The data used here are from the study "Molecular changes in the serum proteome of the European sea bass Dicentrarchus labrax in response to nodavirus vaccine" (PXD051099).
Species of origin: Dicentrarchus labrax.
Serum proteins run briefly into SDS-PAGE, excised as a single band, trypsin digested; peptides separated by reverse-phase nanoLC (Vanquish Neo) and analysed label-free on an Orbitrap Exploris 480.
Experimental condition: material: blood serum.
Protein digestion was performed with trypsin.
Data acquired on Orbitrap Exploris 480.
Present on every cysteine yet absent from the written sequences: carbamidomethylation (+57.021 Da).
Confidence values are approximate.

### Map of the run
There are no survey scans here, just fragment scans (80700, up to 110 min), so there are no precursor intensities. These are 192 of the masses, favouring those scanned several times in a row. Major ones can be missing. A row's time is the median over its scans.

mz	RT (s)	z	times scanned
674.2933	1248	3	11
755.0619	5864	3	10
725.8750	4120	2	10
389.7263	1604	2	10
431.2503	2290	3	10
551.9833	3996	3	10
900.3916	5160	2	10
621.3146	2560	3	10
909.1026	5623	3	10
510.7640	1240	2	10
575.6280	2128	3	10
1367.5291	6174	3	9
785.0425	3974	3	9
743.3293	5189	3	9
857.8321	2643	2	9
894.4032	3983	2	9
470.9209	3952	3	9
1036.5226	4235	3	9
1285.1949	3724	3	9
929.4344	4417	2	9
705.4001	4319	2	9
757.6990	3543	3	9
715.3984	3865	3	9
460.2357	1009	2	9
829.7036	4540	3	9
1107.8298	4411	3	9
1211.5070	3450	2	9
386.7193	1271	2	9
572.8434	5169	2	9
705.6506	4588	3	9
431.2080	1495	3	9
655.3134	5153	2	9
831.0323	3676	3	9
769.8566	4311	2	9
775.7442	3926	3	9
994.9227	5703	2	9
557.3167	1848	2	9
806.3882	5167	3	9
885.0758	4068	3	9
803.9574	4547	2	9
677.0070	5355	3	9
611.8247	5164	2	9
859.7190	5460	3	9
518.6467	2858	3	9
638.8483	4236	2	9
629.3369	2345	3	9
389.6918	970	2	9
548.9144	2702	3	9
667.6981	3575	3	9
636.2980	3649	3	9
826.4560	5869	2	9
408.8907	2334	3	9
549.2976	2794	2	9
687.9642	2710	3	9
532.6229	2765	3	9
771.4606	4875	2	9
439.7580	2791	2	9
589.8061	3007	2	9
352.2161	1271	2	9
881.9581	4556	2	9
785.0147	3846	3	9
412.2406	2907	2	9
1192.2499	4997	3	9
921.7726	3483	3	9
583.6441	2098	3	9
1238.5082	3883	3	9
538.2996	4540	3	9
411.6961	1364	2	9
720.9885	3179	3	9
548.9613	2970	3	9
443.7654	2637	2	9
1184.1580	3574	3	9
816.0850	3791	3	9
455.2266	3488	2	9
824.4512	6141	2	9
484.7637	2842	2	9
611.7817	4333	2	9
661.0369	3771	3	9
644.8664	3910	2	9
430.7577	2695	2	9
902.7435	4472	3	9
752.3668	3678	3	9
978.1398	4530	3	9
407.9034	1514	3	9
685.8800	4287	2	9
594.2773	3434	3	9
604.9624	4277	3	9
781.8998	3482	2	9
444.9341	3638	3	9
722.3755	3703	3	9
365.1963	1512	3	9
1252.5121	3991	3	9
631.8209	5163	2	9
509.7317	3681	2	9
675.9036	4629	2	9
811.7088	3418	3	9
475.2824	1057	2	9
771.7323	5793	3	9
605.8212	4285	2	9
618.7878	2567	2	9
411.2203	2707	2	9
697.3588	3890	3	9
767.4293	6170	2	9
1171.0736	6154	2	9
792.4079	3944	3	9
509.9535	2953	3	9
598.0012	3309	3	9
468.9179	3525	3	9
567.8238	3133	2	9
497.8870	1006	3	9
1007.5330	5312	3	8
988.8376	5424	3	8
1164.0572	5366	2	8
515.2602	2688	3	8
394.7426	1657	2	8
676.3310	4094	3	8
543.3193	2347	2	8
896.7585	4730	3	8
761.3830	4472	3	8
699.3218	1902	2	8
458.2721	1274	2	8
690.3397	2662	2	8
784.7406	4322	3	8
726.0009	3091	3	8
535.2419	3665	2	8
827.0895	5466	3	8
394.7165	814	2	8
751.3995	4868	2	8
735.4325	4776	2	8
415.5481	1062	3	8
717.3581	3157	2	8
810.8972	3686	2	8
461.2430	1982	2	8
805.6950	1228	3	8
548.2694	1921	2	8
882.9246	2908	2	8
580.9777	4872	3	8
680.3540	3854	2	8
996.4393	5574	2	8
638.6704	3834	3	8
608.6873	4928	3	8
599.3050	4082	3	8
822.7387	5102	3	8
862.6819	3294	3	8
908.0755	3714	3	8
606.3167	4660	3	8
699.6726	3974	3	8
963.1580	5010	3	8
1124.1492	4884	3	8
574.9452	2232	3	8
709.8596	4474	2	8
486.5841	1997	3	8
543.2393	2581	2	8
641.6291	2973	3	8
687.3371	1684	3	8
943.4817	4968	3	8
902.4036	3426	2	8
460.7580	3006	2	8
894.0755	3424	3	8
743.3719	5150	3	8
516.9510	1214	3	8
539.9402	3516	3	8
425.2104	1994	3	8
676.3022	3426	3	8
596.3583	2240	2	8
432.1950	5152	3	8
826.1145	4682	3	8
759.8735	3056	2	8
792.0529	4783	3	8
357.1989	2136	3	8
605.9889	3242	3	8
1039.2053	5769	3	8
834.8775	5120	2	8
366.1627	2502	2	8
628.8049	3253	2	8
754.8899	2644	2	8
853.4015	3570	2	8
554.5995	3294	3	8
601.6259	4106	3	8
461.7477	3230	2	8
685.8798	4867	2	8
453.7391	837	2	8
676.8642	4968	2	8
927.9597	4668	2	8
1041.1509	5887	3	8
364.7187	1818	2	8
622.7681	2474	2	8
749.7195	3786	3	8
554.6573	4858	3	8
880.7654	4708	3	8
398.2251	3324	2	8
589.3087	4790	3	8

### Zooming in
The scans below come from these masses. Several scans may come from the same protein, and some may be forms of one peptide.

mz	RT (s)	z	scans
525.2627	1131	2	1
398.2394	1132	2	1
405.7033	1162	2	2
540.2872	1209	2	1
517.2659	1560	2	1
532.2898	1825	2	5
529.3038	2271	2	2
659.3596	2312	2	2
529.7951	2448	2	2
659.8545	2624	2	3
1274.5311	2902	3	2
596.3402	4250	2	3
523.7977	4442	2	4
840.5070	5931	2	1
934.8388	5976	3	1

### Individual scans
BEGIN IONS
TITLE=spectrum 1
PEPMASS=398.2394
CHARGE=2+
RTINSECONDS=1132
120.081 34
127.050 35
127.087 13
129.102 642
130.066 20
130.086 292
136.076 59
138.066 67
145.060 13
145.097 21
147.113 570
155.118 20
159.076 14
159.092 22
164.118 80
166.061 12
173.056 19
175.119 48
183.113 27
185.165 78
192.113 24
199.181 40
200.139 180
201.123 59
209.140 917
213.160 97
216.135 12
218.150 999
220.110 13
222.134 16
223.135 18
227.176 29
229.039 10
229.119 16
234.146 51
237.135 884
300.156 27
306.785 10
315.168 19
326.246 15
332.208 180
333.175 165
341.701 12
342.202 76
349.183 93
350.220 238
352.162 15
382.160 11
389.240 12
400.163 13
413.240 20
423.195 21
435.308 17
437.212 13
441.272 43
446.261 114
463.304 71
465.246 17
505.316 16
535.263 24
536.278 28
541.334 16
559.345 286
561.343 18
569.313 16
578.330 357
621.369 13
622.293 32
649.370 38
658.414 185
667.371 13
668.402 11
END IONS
Shortlist:
#1 HVIIDAK (confidence 99%)
Protein: Vitellogenin domain-containing protein (pum2, A0A8C4GTF6)
What each peak is: y2 (218.15) | a2 (209.14) | b2 (237.14) | y1-H2O (129.10) | y1 (147.11) | b5 (578.33) | y1-NH3 (130.09) | y5 (559.35) | b3 (350.22) | y6 (658.41) | y2-H2O (200.14) | b3-H2O (332.21) | y3 (333.18) | y4 (446.26) | internal VI (213.16) | internal VI-CO (185.17) | internal IID (342.20) | b4 (463.30) | y2-NH3 (201.12) | internal VIID (441.27) | internal II-CO (199.18) | b6 (649.37) | internal II (227.18) | internal IDA (300.16) | internal IIDA (413.24) | y3-H2O (315.17) | a4 (435.31) | internal ID (229.12) | y5-H2O (541.33) | internal VII (326.25) | a6 (621.37)

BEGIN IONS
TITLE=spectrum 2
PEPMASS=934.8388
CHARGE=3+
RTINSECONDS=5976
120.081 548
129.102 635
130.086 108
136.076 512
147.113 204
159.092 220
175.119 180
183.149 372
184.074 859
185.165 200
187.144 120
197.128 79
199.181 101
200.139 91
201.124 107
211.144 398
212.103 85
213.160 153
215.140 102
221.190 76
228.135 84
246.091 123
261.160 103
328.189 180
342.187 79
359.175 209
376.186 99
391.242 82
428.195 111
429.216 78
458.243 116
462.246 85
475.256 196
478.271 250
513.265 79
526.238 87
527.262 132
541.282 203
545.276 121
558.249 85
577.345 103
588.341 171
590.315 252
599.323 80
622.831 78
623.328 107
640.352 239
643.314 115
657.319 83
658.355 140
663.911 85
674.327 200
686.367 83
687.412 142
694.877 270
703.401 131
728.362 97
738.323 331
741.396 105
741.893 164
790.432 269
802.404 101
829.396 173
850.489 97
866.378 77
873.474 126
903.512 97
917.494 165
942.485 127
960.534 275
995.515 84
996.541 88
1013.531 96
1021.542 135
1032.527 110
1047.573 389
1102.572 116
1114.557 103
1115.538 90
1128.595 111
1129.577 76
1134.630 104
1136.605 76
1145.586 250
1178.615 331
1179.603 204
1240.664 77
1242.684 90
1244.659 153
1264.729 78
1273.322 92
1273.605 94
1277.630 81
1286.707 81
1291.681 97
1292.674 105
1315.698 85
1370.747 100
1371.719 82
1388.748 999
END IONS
Shortlist:
#1 VLDFIVDASANVAVPLMSGLSISENIK (confidence 99%)
Protein: Vitellogenin domain-containing protein (pum2, A0A8C4GTF6)
What each peak is: y13 (1388.75) | y1-H2O (129.10) | Imm-F (120.08) | y10 (1047.57) | y11 (1178.62) | y9 (960.53) | y13²⁺ (694.88) | y7 (790.43) | y5 (590.32) | b11 (1145.59) | y1 (147.11) | a2 (185.17) | b4 (475.26) | b3 (328.19) | b5 (588.34) | b12 (1244.66) | b2 (213.16) | b6 (687.41) | y6 (703.40) | b9-H2O (942.49) | b8 (873.47) | y1-NH3 (130.09) | y12 isotope (1292.67) | y13-H2O (1370.75) | internal LDF (376.19) | y8 (903.51) | y12 (1291.68) | b10-H2O (1013.53) | b13 (1315.70) | y6-NH3 (686.37) | y13-NH3 (1371.72) | internal PLMSGL (599.32) | internal PLM (342.19) | internal PLMS (429.22)

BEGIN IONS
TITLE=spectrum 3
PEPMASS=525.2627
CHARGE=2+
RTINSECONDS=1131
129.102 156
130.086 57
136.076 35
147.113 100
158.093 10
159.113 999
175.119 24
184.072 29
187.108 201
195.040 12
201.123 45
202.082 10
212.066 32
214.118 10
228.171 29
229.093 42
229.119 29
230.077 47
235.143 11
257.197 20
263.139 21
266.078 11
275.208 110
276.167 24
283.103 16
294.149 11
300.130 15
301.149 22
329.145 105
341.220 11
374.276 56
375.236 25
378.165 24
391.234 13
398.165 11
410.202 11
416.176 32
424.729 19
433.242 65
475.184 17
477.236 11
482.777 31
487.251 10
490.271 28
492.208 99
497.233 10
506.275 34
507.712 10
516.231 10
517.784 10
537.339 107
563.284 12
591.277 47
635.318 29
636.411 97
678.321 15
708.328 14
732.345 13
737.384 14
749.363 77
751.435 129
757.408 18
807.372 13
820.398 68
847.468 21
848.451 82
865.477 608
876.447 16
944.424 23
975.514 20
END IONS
Shortlist:
#1 VETETPVM[Oxidation]K (confidence 90%)
Protein: Vitellogenin domain-containing protein (pum2, A0A8C4GTF6)
What each peak is: y1-H2O (129.10) | y1 (147.11) | y1-NH3 (130.09) | a2 (201.12) | b2 (229.12) | y4 (490.27) | y7-CH4SO (757.41) | y2 (294.15)

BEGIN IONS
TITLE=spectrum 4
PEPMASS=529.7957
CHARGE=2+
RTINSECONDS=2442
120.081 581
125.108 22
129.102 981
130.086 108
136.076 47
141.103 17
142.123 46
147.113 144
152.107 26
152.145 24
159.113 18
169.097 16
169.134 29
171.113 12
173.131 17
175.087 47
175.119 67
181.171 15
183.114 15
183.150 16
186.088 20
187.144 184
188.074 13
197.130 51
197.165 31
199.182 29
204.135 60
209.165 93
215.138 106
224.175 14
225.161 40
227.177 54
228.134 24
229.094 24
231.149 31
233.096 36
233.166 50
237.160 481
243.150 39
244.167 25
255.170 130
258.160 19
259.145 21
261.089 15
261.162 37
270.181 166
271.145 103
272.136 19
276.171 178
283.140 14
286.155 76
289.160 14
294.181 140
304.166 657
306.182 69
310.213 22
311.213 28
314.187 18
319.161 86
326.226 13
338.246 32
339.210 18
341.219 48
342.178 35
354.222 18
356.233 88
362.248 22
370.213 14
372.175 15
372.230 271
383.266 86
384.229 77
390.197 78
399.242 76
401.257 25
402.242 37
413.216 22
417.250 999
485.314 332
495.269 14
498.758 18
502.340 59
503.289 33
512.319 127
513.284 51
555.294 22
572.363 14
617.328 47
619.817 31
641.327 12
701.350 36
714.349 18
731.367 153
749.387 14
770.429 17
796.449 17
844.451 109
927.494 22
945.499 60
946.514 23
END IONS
Shortlist:
#1 LTINNLAN[Deamidated]GK (confidence 90%)
Protein: Vitellogenin domain-containing protein (pum2, A0A8C4GTF6)
What each peak is: y1-H2O (129.10) | a2 (187.14) | y7 (731.37) | y1 (147.11) | y8 (844.45) | y1-NH3 (130.09) | b2 (215.14) | y3 (319.16) | y4 (390.20) | y9 (945.50) | y2 (204.14) | b2-H2O (197.13) | y6 (617.33) | y5 (503.29) | b3-H2O (310.21) | y9-H2O (927.49) | y7-NH3 (714.35)

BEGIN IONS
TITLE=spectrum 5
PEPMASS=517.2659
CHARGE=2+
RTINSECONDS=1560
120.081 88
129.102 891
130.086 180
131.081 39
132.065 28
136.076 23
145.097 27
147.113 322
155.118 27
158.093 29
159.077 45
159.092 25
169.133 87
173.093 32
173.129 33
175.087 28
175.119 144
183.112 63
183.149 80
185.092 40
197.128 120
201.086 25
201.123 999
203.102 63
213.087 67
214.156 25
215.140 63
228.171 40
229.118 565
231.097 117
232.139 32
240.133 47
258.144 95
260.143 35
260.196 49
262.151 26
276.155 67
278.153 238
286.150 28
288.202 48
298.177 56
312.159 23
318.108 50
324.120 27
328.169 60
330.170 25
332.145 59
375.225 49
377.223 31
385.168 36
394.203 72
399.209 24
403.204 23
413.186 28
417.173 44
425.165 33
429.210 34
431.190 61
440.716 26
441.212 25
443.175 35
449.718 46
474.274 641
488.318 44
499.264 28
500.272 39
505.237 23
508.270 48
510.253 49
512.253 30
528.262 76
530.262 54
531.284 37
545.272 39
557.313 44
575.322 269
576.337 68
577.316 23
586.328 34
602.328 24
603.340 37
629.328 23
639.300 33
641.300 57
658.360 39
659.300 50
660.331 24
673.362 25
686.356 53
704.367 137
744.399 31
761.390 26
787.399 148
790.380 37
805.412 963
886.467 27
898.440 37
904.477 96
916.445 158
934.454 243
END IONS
Compared with scan 3, this peptide measures about 15.99 Da lighter. Shared peaks include scan 3's b2 and y1. Shifted by that mass: that scan's y2 to 278.15, y4 to 474.27.
Shortlist:
#1 VETETPVMK (confidence 99%)
Protein: Vitellogenin domain-containing protein (pum2, A0A8C4GTF6)
What each peak is: a2 (201.12) | y7 (805.41) | y1-H2O (129.10) | y4 (474.27) | b2 (229.12) | y1 (147.11) | y5 (575.32) | y8 (934.45) | y2 (278.15) | y1-NH3 (130.09) | y8-H2O (916.45) | y7-H2O (787.40) | y6 (704.37) | internal PV (197.13) | internal ET (231.10) | internal PV-CO (169.13) | y7-H2O²⁺ (394.20) | internal ET-H2O (213.09) | internal ET-CO (203.10) | internal PVM (328.17) | internal TET (332.15) | internal TPV (298.18) | y6-H2O (686.36) | y5-H2O (557.31) | y2-H2O (260.14) | b6-H2O (639.30) | y3 (377.22) | b3-H2O (312.16)

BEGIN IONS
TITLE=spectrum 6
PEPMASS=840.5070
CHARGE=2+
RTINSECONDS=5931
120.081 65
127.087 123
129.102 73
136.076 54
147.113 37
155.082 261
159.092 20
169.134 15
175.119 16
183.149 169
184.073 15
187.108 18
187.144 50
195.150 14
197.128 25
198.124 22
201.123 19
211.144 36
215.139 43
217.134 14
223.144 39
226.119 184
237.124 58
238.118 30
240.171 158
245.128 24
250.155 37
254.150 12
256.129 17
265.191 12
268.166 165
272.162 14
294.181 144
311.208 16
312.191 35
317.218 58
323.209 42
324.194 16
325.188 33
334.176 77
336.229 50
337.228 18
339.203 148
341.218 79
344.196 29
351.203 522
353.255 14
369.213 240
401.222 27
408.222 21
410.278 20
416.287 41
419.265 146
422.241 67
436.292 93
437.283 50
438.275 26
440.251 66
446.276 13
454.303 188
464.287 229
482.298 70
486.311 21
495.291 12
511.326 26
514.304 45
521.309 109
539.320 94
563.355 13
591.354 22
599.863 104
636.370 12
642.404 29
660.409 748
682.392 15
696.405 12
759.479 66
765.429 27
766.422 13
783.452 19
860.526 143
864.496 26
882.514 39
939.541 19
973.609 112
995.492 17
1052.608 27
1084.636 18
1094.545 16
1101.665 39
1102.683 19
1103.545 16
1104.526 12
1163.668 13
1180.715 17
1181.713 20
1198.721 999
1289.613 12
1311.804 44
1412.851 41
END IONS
Shortlist:
#1 GPITIPQITVPFVGLK (confidence 99%)
Protein: Vitellogenin domain-containing protein (pum2, A0A8C4GTF6)
What each peak is: y11 (1198.72) | y6 (660.41) | b4-H2O (351.20) | b2 (155.08) | b4 (369.21) | b5-H2O (464.29) | a5 (454.30) | internal PQ (226.12) | internal PI-CO (183.15) | b3 (268.17) | a3 (240.17) | internal IPQ (339.20) | internal PIT-H2O (294.18) | y8 (860.53) | a2 (127.09) | y9 (973.61) | y11²⁺ (599.86) | internal PQITV (539.32) | a4 (341.22) | y1-H2O (129.10) | b5 (482.30) | internal TIPQ (440.25) | y7 (759.48) | Imm-F (120.08) | y3 (317.22) | internal IT-CO (187.14) | internal PFVGL (514.30) | y12 (1311.80) | internal IT (215.14) | y4 (416.29) | y13 (1412.85) | y10 (1101.67) | y1 (147.11) | b3-H2O (250.16) | internal PI (211.14) | internal PIT (312.19) | internal VPF (344.20) | internal PFVG (401.22) | internal VP (197.13) | internal PF (245.13) | internal PQ-CO (198.12) | y11-NH3²⁺ (591.35) | y11-H2O isotope (1181.71) | internal TV (201.12) | y10-NH3 (1084.64) | y11-H2O (1180.72) | internal VP-CO (169.13) | internal PF-CO (217.13) | y5 (563.36) | internal PQITVP (636.37)

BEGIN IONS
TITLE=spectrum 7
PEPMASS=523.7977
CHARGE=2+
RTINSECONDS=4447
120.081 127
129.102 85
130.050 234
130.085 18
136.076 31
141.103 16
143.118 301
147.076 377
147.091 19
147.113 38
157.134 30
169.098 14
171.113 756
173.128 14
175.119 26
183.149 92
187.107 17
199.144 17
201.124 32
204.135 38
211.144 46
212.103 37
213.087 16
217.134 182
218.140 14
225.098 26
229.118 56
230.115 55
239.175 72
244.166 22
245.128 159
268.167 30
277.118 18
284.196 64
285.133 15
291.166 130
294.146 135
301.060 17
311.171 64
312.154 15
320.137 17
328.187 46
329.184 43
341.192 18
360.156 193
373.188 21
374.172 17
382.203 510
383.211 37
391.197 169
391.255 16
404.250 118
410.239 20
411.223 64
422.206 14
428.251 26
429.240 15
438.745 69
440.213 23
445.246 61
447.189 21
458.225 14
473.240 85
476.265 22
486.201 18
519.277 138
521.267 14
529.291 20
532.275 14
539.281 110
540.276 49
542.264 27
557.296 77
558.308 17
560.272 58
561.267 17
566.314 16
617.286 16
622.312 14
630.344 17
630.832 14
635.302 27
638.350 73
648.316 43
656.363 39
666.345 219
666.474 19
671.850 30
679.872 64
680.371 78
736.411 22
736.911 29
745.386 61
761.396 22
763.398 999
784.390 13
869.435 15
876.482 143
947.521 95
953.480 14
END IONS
Shortlist:
#1 VALPFDLSGK (confidence 99%)
Protein: Vitellogenin domain-containing protein (pum2, A0A8C4GTF6)
What each peak is: y7 (763.40) | b2 (171.11) | y7²⁺ (382.20) | a2 (143.12) | y6 (666.35) | internal PFD (360.16) | internal PF-CO (217.13) | internal PF (245.13) | y8 (876.48) | y5 (519.28) | y3 (291.17) | Imm-F (120.08) | y4 (404.25) | y9 (947.52) | internal LP-CO (183.15) | internal LPFD (473.24) | y1-H2O (129.10) | y8²⁺ (438.75) | b3 (284.20) | y7-H2O (745.39) | internal PFDLS (560.27) | internal DL (229.12) | internal LP (211.14) | y1 (147.11) | y2 (204.14) | internal LS (201.12) | y1-NH3 (130.09) | y2-NH3 (187.11) | internal LS-CO (173.13)

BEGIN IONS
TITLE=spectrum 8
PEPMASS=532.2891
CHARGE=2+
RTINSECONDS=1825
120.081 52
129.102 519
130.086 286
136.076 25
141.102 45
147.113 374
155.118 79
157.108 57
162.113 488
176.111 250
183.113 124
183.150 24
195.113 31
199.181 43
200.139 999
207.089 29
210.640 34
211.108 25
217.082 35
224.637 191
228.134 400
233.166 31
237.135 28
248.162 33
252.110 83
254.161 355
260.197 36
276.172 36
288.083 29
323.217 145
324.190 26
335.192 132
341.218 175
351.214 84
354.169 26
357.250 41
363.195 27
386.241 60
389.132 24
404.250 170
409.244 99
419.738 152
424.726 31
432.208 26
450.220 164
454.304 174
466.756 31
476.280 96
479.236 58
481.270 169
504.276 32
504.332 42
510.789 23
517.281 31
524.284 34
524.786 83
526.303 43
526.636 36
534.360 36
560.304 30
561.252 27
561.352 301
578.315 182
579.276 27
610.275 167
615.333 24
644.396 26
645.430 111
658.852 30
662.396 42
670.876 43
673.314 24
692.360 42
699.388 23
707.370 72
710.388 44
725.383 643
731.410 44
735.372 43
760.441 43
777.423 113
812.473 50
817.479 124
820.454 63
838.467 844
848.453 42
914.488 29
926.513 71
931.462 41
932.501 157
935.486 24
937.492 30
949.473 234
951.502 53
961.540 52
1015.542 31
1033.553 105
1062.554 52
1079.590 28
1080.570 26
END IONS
Shortlist:
#1 HNLNMPPLK (confidence 90%)
Protein: Vitellogenin domain-containing protein (pum2, A0A8C4GTF6)
What each peak is: y1-H2O (129.10) | y1 (147.11) | y1-NH3 (130.09) | y4 (454.30) | b5 (610.28) | b2 (252.11) | y8 (926.51) | b4 (479.24) | y7 (812.47) | y3 (357.25) | y2 (260.20) | b6²⁺ (354.17) | y6 (699.39)
Another precursor seems to contribute: RPPPLTDGDIKGSLK (3+, m/z 531.97): b2 (254.16) | b3 (351.21) | y4 (404.25) | b5 (561.35) | y6 (645.43) | b6 (662.40) | b7 (777.42) | y8 (817.48) | y9 (932.50) | b9 (949.47) | y10 (1033.55) | b10 (1062.55)

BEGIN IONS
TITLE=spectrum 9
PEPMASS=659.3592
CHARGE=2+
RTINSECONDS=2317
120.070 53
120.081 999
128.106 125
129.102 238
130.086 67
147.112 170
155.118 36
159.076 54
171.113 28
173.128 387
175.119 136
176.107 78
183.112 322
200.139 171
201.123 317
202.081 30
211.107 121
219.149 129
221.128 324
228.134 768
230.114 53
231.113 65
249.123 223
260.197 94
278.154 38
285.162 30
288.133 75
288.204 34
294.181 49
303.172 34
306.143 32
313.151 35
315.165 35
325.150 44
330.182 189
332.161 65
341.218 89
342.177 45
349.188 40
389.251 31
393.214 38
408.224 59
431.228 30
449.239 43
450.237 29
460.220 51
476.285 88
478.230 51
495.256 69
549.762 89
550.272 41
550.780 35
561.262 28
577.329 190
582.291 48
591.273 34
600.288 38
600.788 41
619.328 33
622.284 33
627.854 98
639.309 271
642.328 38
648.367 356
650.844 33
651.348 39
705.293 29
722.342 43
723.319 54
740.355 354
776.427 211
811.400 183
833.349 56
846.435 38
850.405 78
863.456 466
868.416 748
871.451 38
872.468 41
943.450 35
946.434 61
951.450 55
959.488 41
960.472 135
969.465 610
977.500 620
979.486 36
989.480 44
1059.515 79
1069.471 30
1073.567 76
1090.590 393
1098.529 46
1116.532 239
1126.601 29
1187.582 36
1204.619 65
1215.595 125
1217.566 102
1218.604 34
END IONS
Shortlist:
#1 INLNSQATSTLR (confidence 99%)
Protein: Vitellogenin domain-containing protein (pum2, A0A8C4GTF6)
What each peak is: b2 (228.13) | y9 (977.50) | y8 (863.46) | y10 (1090.59) | y6 (648.37) | y7 (776.43) | y5 (577.33) | a2 (200.14) | y1 (175.12) | y9-NH3 (960.47) | b2-NH3 (211.11) | b3 (341.22) | y4 (476.29) | y10-NH3 (1073.57) | y11 (1204.62) | internal NLN (342.18) | y9-H2O (959.49) | p-NH3²⁺ isotope (651.35) | y8-NH3 (846.44) | internal LNS (315.17) | y2 (288.20) | p-NH3²⁺ (650.84) | y3 (389.25)
Another precursor seems to contribute: VTFTGATGSSNFK (2+, m/z 658.83): y1 (147.11) | b2 (201.12) | y2 (294.18) | y3 (408.22) | b4 (449.24) | y4 (495.26) | y5 (582.29) | y6 (639.31) | y7 (740.36) | y9 (868.42) | y10 (969.47) | y11 (1116.53)

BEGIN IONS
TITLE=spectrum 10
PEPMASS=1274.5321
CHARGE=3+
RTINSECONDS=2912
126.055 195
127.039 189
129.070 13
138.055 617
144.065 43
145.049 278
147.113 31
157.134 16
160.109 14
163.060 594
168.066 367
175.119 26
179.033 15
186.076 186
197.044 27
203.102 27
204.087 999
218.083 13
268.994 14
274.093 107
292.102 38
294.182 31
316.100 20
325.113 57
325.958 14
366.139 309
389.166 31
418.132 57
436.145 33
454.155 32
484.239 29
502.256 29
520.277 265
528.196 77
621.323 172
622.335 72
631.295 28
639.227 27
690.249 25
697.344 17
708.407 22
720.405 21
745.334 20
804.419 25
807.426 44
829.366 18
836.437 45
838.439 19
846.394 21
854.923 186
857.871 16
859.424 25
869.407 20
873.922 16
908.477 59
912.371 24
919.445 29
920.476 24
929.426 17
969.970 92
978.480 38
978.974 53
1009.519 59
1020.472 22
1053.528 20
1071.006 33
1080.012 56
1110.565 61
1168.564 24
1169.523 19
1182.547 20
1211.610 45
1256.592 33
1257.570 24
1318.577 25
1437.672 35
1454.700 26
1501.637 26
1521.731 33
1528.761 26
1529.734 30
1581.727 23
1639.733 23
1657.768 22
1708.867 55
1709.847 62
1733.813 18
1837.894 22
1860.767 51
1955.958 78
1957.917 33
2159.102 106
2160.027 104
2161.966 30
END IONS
Shortlist:
#1 TTADLENTTTTSVTPEFK, glycosylated (about 1865 Da of glycan, composition uncertain), taking the precursor as the M+1 isotope peak (confidence 90%)
Protein: Vitellogenin domain-containing protein (pum2, A0A8C4GTF6)
What each peak is: HexNAc oxonium (204.09) | HexNAc fragment oxonium (138.06) | HexNAc-2H2O oxonium (168.07) | HexHexNAc oxonium (366.14) | y4 (520.28) | HexNAc-H2O oxonium (186.08) | y5 (621.32) | Y0 (1955.96) | Hex2HexNAc oxonium (528.20) | y10 (1110.57) | y9 (1009.52) | y8 (908.48) | Y1²⁺ (1080.01) | Y0²⁺ isotope (978.97) | y11 (1211.61) | y7 (807.43) | HexNAc fragment oxonium (144.07) | Y0²⁺ (978.48) | y13-NH3 (1437.67) | y1 (147.11) | y2 (294.18) | b4 (389.17) | y17-NH3²⁺ (919.45) | b5-H2O (484.24) | b5 (502.26) | b6 (631.30) | b2 (203.10) | y13 (1454.70) | y17-NH3 (1837.89) | b8 (846.39) | b7 (745.33) | b8-NH3 (829.37) | b9-H2O (929.43)

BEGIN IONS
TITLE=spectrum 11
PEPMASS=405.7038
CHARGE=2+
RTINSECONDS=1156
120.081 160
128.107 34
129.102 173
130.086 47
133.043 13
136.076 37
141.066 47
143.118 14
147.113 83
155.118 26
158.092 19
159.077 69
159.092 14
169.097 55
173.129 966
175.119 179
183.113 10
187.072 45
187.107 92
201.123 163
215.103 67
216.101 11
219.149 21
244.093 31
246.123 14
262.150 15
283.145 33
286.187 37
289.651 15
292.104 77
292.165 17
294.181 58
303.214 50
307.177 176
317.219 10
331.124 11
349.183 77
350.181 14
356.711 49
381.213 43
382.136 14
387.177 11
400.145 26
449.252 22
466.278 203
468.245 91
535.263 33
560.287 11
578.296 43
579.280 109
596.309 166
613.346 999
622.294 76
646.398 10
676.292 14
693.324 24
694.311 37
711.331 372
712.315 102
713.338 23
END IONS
Shortlist:
#1 VDQSSFK (confidence 99%)
Protein: Vitellogenin domain-containing protein (pum2, A0A8C4GTF6)
What each peak is: y6 (711.33) | y1-H2O (129.10) | y5 (596.31) | Imm-F (120.08) | y5-NH3 (579.28) | a2 (187.11) | y4 (468.25) | y1 (147.11) | b2 (215.10) | y2 (294.18) | y1-NH3 (130.09) | y3 (381.21) | y5-H2O (578.30) | y6-NH3 (694.31) | y6-H2O (693.32) | y5-H2O²⁺ (289.65) | internal DQS (331.12)

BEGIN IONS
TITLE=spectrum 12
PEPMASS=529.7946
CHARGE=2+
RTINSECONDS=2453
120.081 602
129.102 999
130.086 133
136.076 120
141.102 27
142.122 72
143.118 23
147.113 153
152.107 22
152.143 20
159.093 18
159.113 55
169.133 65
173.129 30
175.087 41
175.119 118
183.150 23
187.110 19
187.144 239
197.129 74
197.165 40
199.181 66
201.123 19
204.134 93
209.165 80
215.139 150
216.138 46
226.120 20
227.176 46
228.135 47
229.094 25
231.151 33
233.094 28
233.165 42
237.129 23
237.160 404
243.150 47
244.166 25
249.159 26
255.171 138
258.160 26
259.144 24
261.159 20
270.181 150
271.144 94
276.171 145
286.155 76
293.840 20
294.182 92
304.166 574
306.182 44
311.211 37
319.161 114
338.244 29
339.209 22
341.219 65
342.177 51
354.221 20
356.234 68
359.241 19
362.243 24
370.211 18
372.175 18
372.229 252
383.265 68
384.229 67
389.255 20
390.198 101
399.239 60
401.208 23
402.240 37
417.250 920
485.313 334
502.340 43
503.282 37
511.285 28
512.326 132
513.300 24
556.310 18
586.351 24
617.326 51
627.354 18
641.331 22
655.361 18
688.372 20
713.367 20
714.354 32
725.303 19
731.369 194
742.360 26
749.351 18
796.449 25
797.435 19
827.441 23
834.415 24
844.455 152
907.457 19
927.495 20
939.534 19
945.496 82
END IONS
Same precursor as scan 4 and at about the same time. The peaks in common include scan 4's y2, y3, y4, y5, y6, y7, y8 and y9.
Shortlist:
#1 LTINNLAN[Deamidated]GK (confidence 99%)
Protein: Vitellogenin domain-containing protein (pum2, A0A8C4GTF6)
What each peak is: y1-H2O (129.10) | a2 (187.14) | y7 (731.37) | y1 (147.11) | y8 (844.46) | b2 (215.14) | y1-NH3 (130.09) | y3 (319.16) | y4 (390.20) | y2 (204.13) | y9 (945.50) | b2-H2O (197.13) | y6 (617.33) | y5 (503.28) | y9-H2O (927.50) | y2-NH3 (187.11) | b5 (556.31)

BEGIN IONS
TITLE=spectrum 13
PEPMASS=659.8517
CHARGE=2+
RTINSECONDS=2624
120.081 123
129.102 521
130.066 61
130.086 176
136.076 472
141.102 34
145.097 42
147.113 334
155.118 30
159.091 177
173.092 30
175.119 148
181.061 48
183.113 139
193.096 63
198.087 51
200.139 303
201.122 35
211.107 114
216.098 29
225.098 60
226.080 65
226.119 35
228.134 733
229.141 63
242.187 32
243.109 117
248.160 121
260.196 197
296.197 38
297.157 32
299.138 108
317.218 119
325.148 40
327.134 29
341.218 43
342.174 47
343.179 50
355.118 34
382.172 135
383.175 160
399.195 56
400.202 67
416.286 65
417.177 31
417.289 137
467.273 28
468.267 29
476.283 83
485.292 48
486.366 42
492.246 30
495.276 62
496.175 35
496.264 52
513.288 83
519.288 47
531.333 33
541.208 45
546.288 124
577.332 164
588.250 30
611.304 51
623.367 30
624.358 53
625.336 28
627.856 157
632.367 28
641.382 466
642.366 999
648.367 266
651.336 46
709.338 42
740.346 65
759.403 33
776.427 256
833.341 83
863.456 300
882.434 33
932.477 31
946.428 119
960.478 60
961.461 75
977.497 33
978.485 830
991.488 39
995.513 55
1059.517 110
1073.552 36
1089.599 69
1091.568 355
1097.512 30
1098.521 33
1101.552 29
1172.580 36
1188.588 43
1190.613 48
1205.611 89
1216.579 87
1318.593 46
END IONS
Relative to scan 9, this peptide measures about 0.99 Da heavier. Recurring here: scan 9's b2, b3, y1, y4, y5, y6, y7 and y8. Shifted by that mass: that scan's y9 to 978.49, y10 to 1091.57, y11 to 1205.61.
Shortlist:
#1 INLN[Deamidated]SQATSTLR (confidence 99%)
Protein: Vitellogenin domain-containing protein (pum2, A0A8C4GTF6)
What each peak is: y9 (978.49) | b2 (228.13) | y10 (1091.57) | a2 (200.14) | y8 (863.46) | y6 (648.37) | y7 (776.43) | y5 (577.33) | y1 (175.12) | y10²⁺ (546.29) | b2-NH3 (211.11) | y11 (1205.61) | y4 (476.28) | y9-NH3 (961.46) | y9-H2O (960.48) | p-NH3²⁺ (651.34) | y11-NH3 (1188.59) | b3 (341.22) | y10-H2O (1073.55) | y7-NH3 (759.40)

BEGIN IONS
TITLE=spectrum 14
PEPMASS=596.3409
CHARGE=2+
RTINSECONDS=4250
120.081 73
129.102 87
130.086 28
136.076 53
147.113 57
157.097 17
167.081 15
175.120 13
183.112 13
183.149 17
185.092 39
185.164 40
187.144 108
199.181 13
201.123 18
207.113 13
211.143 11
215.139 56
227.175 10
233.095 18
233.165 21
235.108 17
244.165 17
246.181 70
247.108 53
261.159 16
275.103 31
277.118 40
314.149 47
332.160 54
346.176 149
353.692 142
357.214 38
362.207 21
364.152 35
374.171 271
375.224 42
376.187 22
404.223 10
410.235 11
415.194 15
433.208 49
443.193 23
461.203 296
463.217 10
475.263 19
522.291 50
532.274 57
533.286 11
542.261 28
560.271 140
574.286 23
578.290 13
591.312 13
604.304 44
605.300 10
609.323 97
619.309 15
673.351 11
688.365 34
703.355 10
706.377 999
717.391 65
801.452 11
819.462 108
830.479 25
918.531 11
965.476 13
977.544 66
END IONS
Shortlist:
#1 TIFLLEAGTAR (confidence 90%)
Protein: Vitellogenin domain-containing protein (pum2, A0A8C4GTF6)
What each peak is: a2 (187.14) | Imm-F (120.08) | y9 (977.54) | y7 (717.39) | b2 (215.14) | y6 (604.30) | y8 (830.48) | b3 (362.21) | y5 (475.26) | y1 (175.12) | y4 (404.22)

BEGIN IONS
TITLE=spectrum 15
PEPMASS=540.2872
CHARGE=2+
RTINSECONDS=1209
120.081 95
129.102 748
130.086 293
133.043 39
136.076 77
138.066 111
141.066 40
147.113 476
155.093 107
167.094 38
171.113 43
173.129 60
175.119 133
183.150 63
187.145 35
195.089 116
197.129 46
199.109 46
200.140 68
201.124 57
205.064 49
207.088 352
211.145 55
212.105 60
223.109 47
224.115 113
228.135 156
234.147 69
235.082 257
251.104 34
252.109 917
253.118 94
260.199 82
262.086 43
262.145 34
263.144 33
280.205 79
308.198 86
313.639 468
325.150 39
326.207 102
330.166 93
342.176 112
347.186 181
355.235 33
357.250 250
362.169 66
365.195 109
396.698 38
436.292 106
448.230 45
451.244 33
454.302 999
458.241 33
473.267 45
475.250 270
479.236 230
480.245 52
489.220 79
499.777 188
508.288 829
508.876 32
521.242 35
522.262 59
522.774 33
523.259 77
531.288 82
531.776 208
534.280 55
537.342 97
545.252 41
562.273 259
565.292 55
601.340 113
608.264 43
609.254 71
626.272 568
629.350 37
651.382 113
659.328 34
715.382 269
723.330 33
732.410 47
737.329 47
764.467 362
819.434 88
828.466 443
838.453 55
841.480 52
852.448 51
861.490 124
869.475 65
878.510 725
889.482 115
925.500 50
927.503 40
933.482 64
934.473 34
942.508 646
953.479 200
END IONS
Against scan 8, this peptide measures about 16.00 Da heavier. Shared peaks include that scan's b2, b4, y1, y2, y3 and y4. Shifted by that mass, divided by the ion's charge: scan 8's b5 to 626.27, b6²⁺ to 362.17, y6 to 715.38, y7 to 828.47, y8 to 942.51.
Shortlist:
#1 HNLNM[Oxidation]PPLK (confidence 99%)
Protein: Vitellogenin domain-containing protein (pum2, A0A8C4GTF6)
What each peak is: y4 (454.30) | b2 (252.11) | p-CH4SO²⁺ (508.29) | y1-H2O (129.10) | y8-CH4SO (878.51) | y8 (942.51) | b5 (626.27) | y1 (147.11) | b5²⁺ (313.64) | y7 (828.47) | y7-CH4SO (764.47) | y1-NH3 (130.09) | y6 (715.38) | b5-CH4SO (562.27) | b2-NH3 (235.08) | y3 (357.25) | b4 (479.24) | p-NH3²⁺ (531.78) | b3-H2O (347.19) | internal NL (228.14) | y5 (601.34) | a2 (224.12) | y6-CH4SO (651.38) | internal NLN (342.18) | b3 (365.20) | y4-H2O (436.29) | y5-CH4SO (537.34) | internal PPL (308.20) | y2 (260.20) | p-H2O²⁺ (531.29) | internal NL-CO (200.14) | b6²⁺ (362.17) | internal PL-CO (183.15) | internal PL (211.15) | b5-H2O (608.26) | internal NM[Oxidation] (262.09) | b6-CH4SO (659.33) | a4 (451.24) | b6 (723.33)

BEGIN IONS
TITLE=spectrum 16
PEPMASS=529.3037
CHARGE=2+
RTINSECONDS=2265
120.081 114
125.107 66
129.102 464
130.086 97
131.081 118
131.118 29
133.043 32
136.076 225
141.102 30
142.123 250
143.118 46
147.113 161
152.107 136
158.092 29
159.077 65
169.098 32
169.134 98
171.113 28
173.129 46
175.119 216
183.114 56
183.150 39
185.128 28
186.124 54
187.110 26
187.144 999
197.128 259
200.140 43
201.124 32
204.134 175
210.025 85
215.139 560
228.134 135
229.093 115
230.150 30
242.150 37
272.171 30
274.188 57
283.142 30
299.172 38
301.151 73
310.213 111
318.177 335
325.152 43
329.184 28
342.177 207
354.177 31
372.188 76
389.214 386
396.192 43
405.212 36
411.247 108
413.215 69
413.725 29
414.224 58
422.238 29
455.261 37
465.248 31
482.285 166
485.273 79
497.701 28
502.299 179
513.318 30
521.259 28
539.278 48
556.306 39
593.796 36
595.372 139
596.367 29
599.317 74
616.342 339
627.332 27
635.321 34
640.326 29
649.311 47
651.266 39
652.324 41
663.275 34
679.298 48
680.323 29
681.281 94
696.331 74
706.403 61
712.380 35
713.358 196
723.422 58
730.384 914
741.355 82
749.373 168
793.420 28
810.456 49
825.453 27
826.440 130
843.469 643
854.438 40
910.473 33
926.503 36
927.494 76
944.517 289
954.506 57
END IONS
Relative to scan 12, this peptide measures about 0.98 Da lighter. Shared peaks include scan 12's b2, b5, y1 and y2. Shifted by that mass: scan 12's y3 to 318.18, y4 to 389.21, y5 to 502.30, y6 to 616.34, y7 to 730.38.
Shortlist:
#1 LTINNLANGK (confidence 99%)
Protein: Vitellogenin domain-containing protein (pum2, A0A8C4GTF6)
What each peak is: a2 (187.14) | y7 (730.38) | y8 (843.47) | b2 (215.14) | y1-H2O (129.10) | y4 (389.21) | y6 (616.34) | y3 (318.18) | y9 (944.52) | b2-H2O (197.13) | internal INN (342.18) | y7-NH3 (713.36) | y5 (502.30) | y2 (204.13) | y1 (147.11) | internal IN (228.13) | y8-NH3 (826.44) | internal NN (229.09) | b3-H2O (310.21) | y1-NH3 (130.09) | y5-NH3 (485.27) | y4-NH3 (372.19) | y9-NH3 (927.49) | y6-NH3 (599.32) | y3-NH3 (301.15) | internal NNLA (413.22) | y2-H2O (186.12) | b5-NH3 (539.28) | internal IN-CO (200.14) | b5 (556.31) | internal NLA (299.17) | internal INNL (455.26) | y9-H2O (926.50) | y8-NH3²⁺ (413.73) | y8²⁺ (422.24) | internal LA (185.13) | internal TIN (329.18) | y2-NH3 (187.11)

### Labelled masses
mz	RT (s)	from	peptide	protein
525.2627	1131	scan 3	VETETPVM[Oxidation]K	pum2
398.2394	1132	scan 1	HVIIDAK	pum2
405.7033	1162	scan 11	VDQSSFK	pum2
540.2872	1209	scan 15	HNLNM[Oxidation]PPLK	pum2
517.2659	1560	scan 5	VETETPVMK	pum2
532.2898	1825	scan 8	HNLNMPPLK	pum2
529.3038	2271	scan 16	LTINNLANGK	pum2
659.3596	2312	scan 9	INLNSQATSTLR	pum2
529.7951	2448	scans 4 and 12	LTINNLAN[Deamidated]GK	pum2
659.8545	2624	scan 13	INLN[Deamidated]SQATSTLR	pum2
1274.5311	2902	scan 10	TTADLENTTTTSVTPEFK with an N-glycan of about 1865 Da, composition not settled, taking the precursor as the M+1 isotope peak	pum2
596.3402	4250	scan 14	TIFLLEAGTAR	pum2
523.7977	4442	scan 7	VALPFDLSGK	pum2
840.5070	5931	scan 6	GPITIPQITVPFVGLK	pum2
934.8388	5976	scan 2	VLDFIVDASANVAVPLMSGLSISENIK	pum2

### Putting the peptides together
- Scans 1, 2, 3, 4, 5, 6, 7, 8, 9, 10, 11, 12, 13, 14, 15 and 16: 11 peptides of Vitellogenin domain-containing protein (pum2, A0A8C4GTF6). These scans cover residues 2218-2281, 2336-2344, 2355-2375, 2428-2443, 2503-2512 and 2573-2588 of its 3268 residues.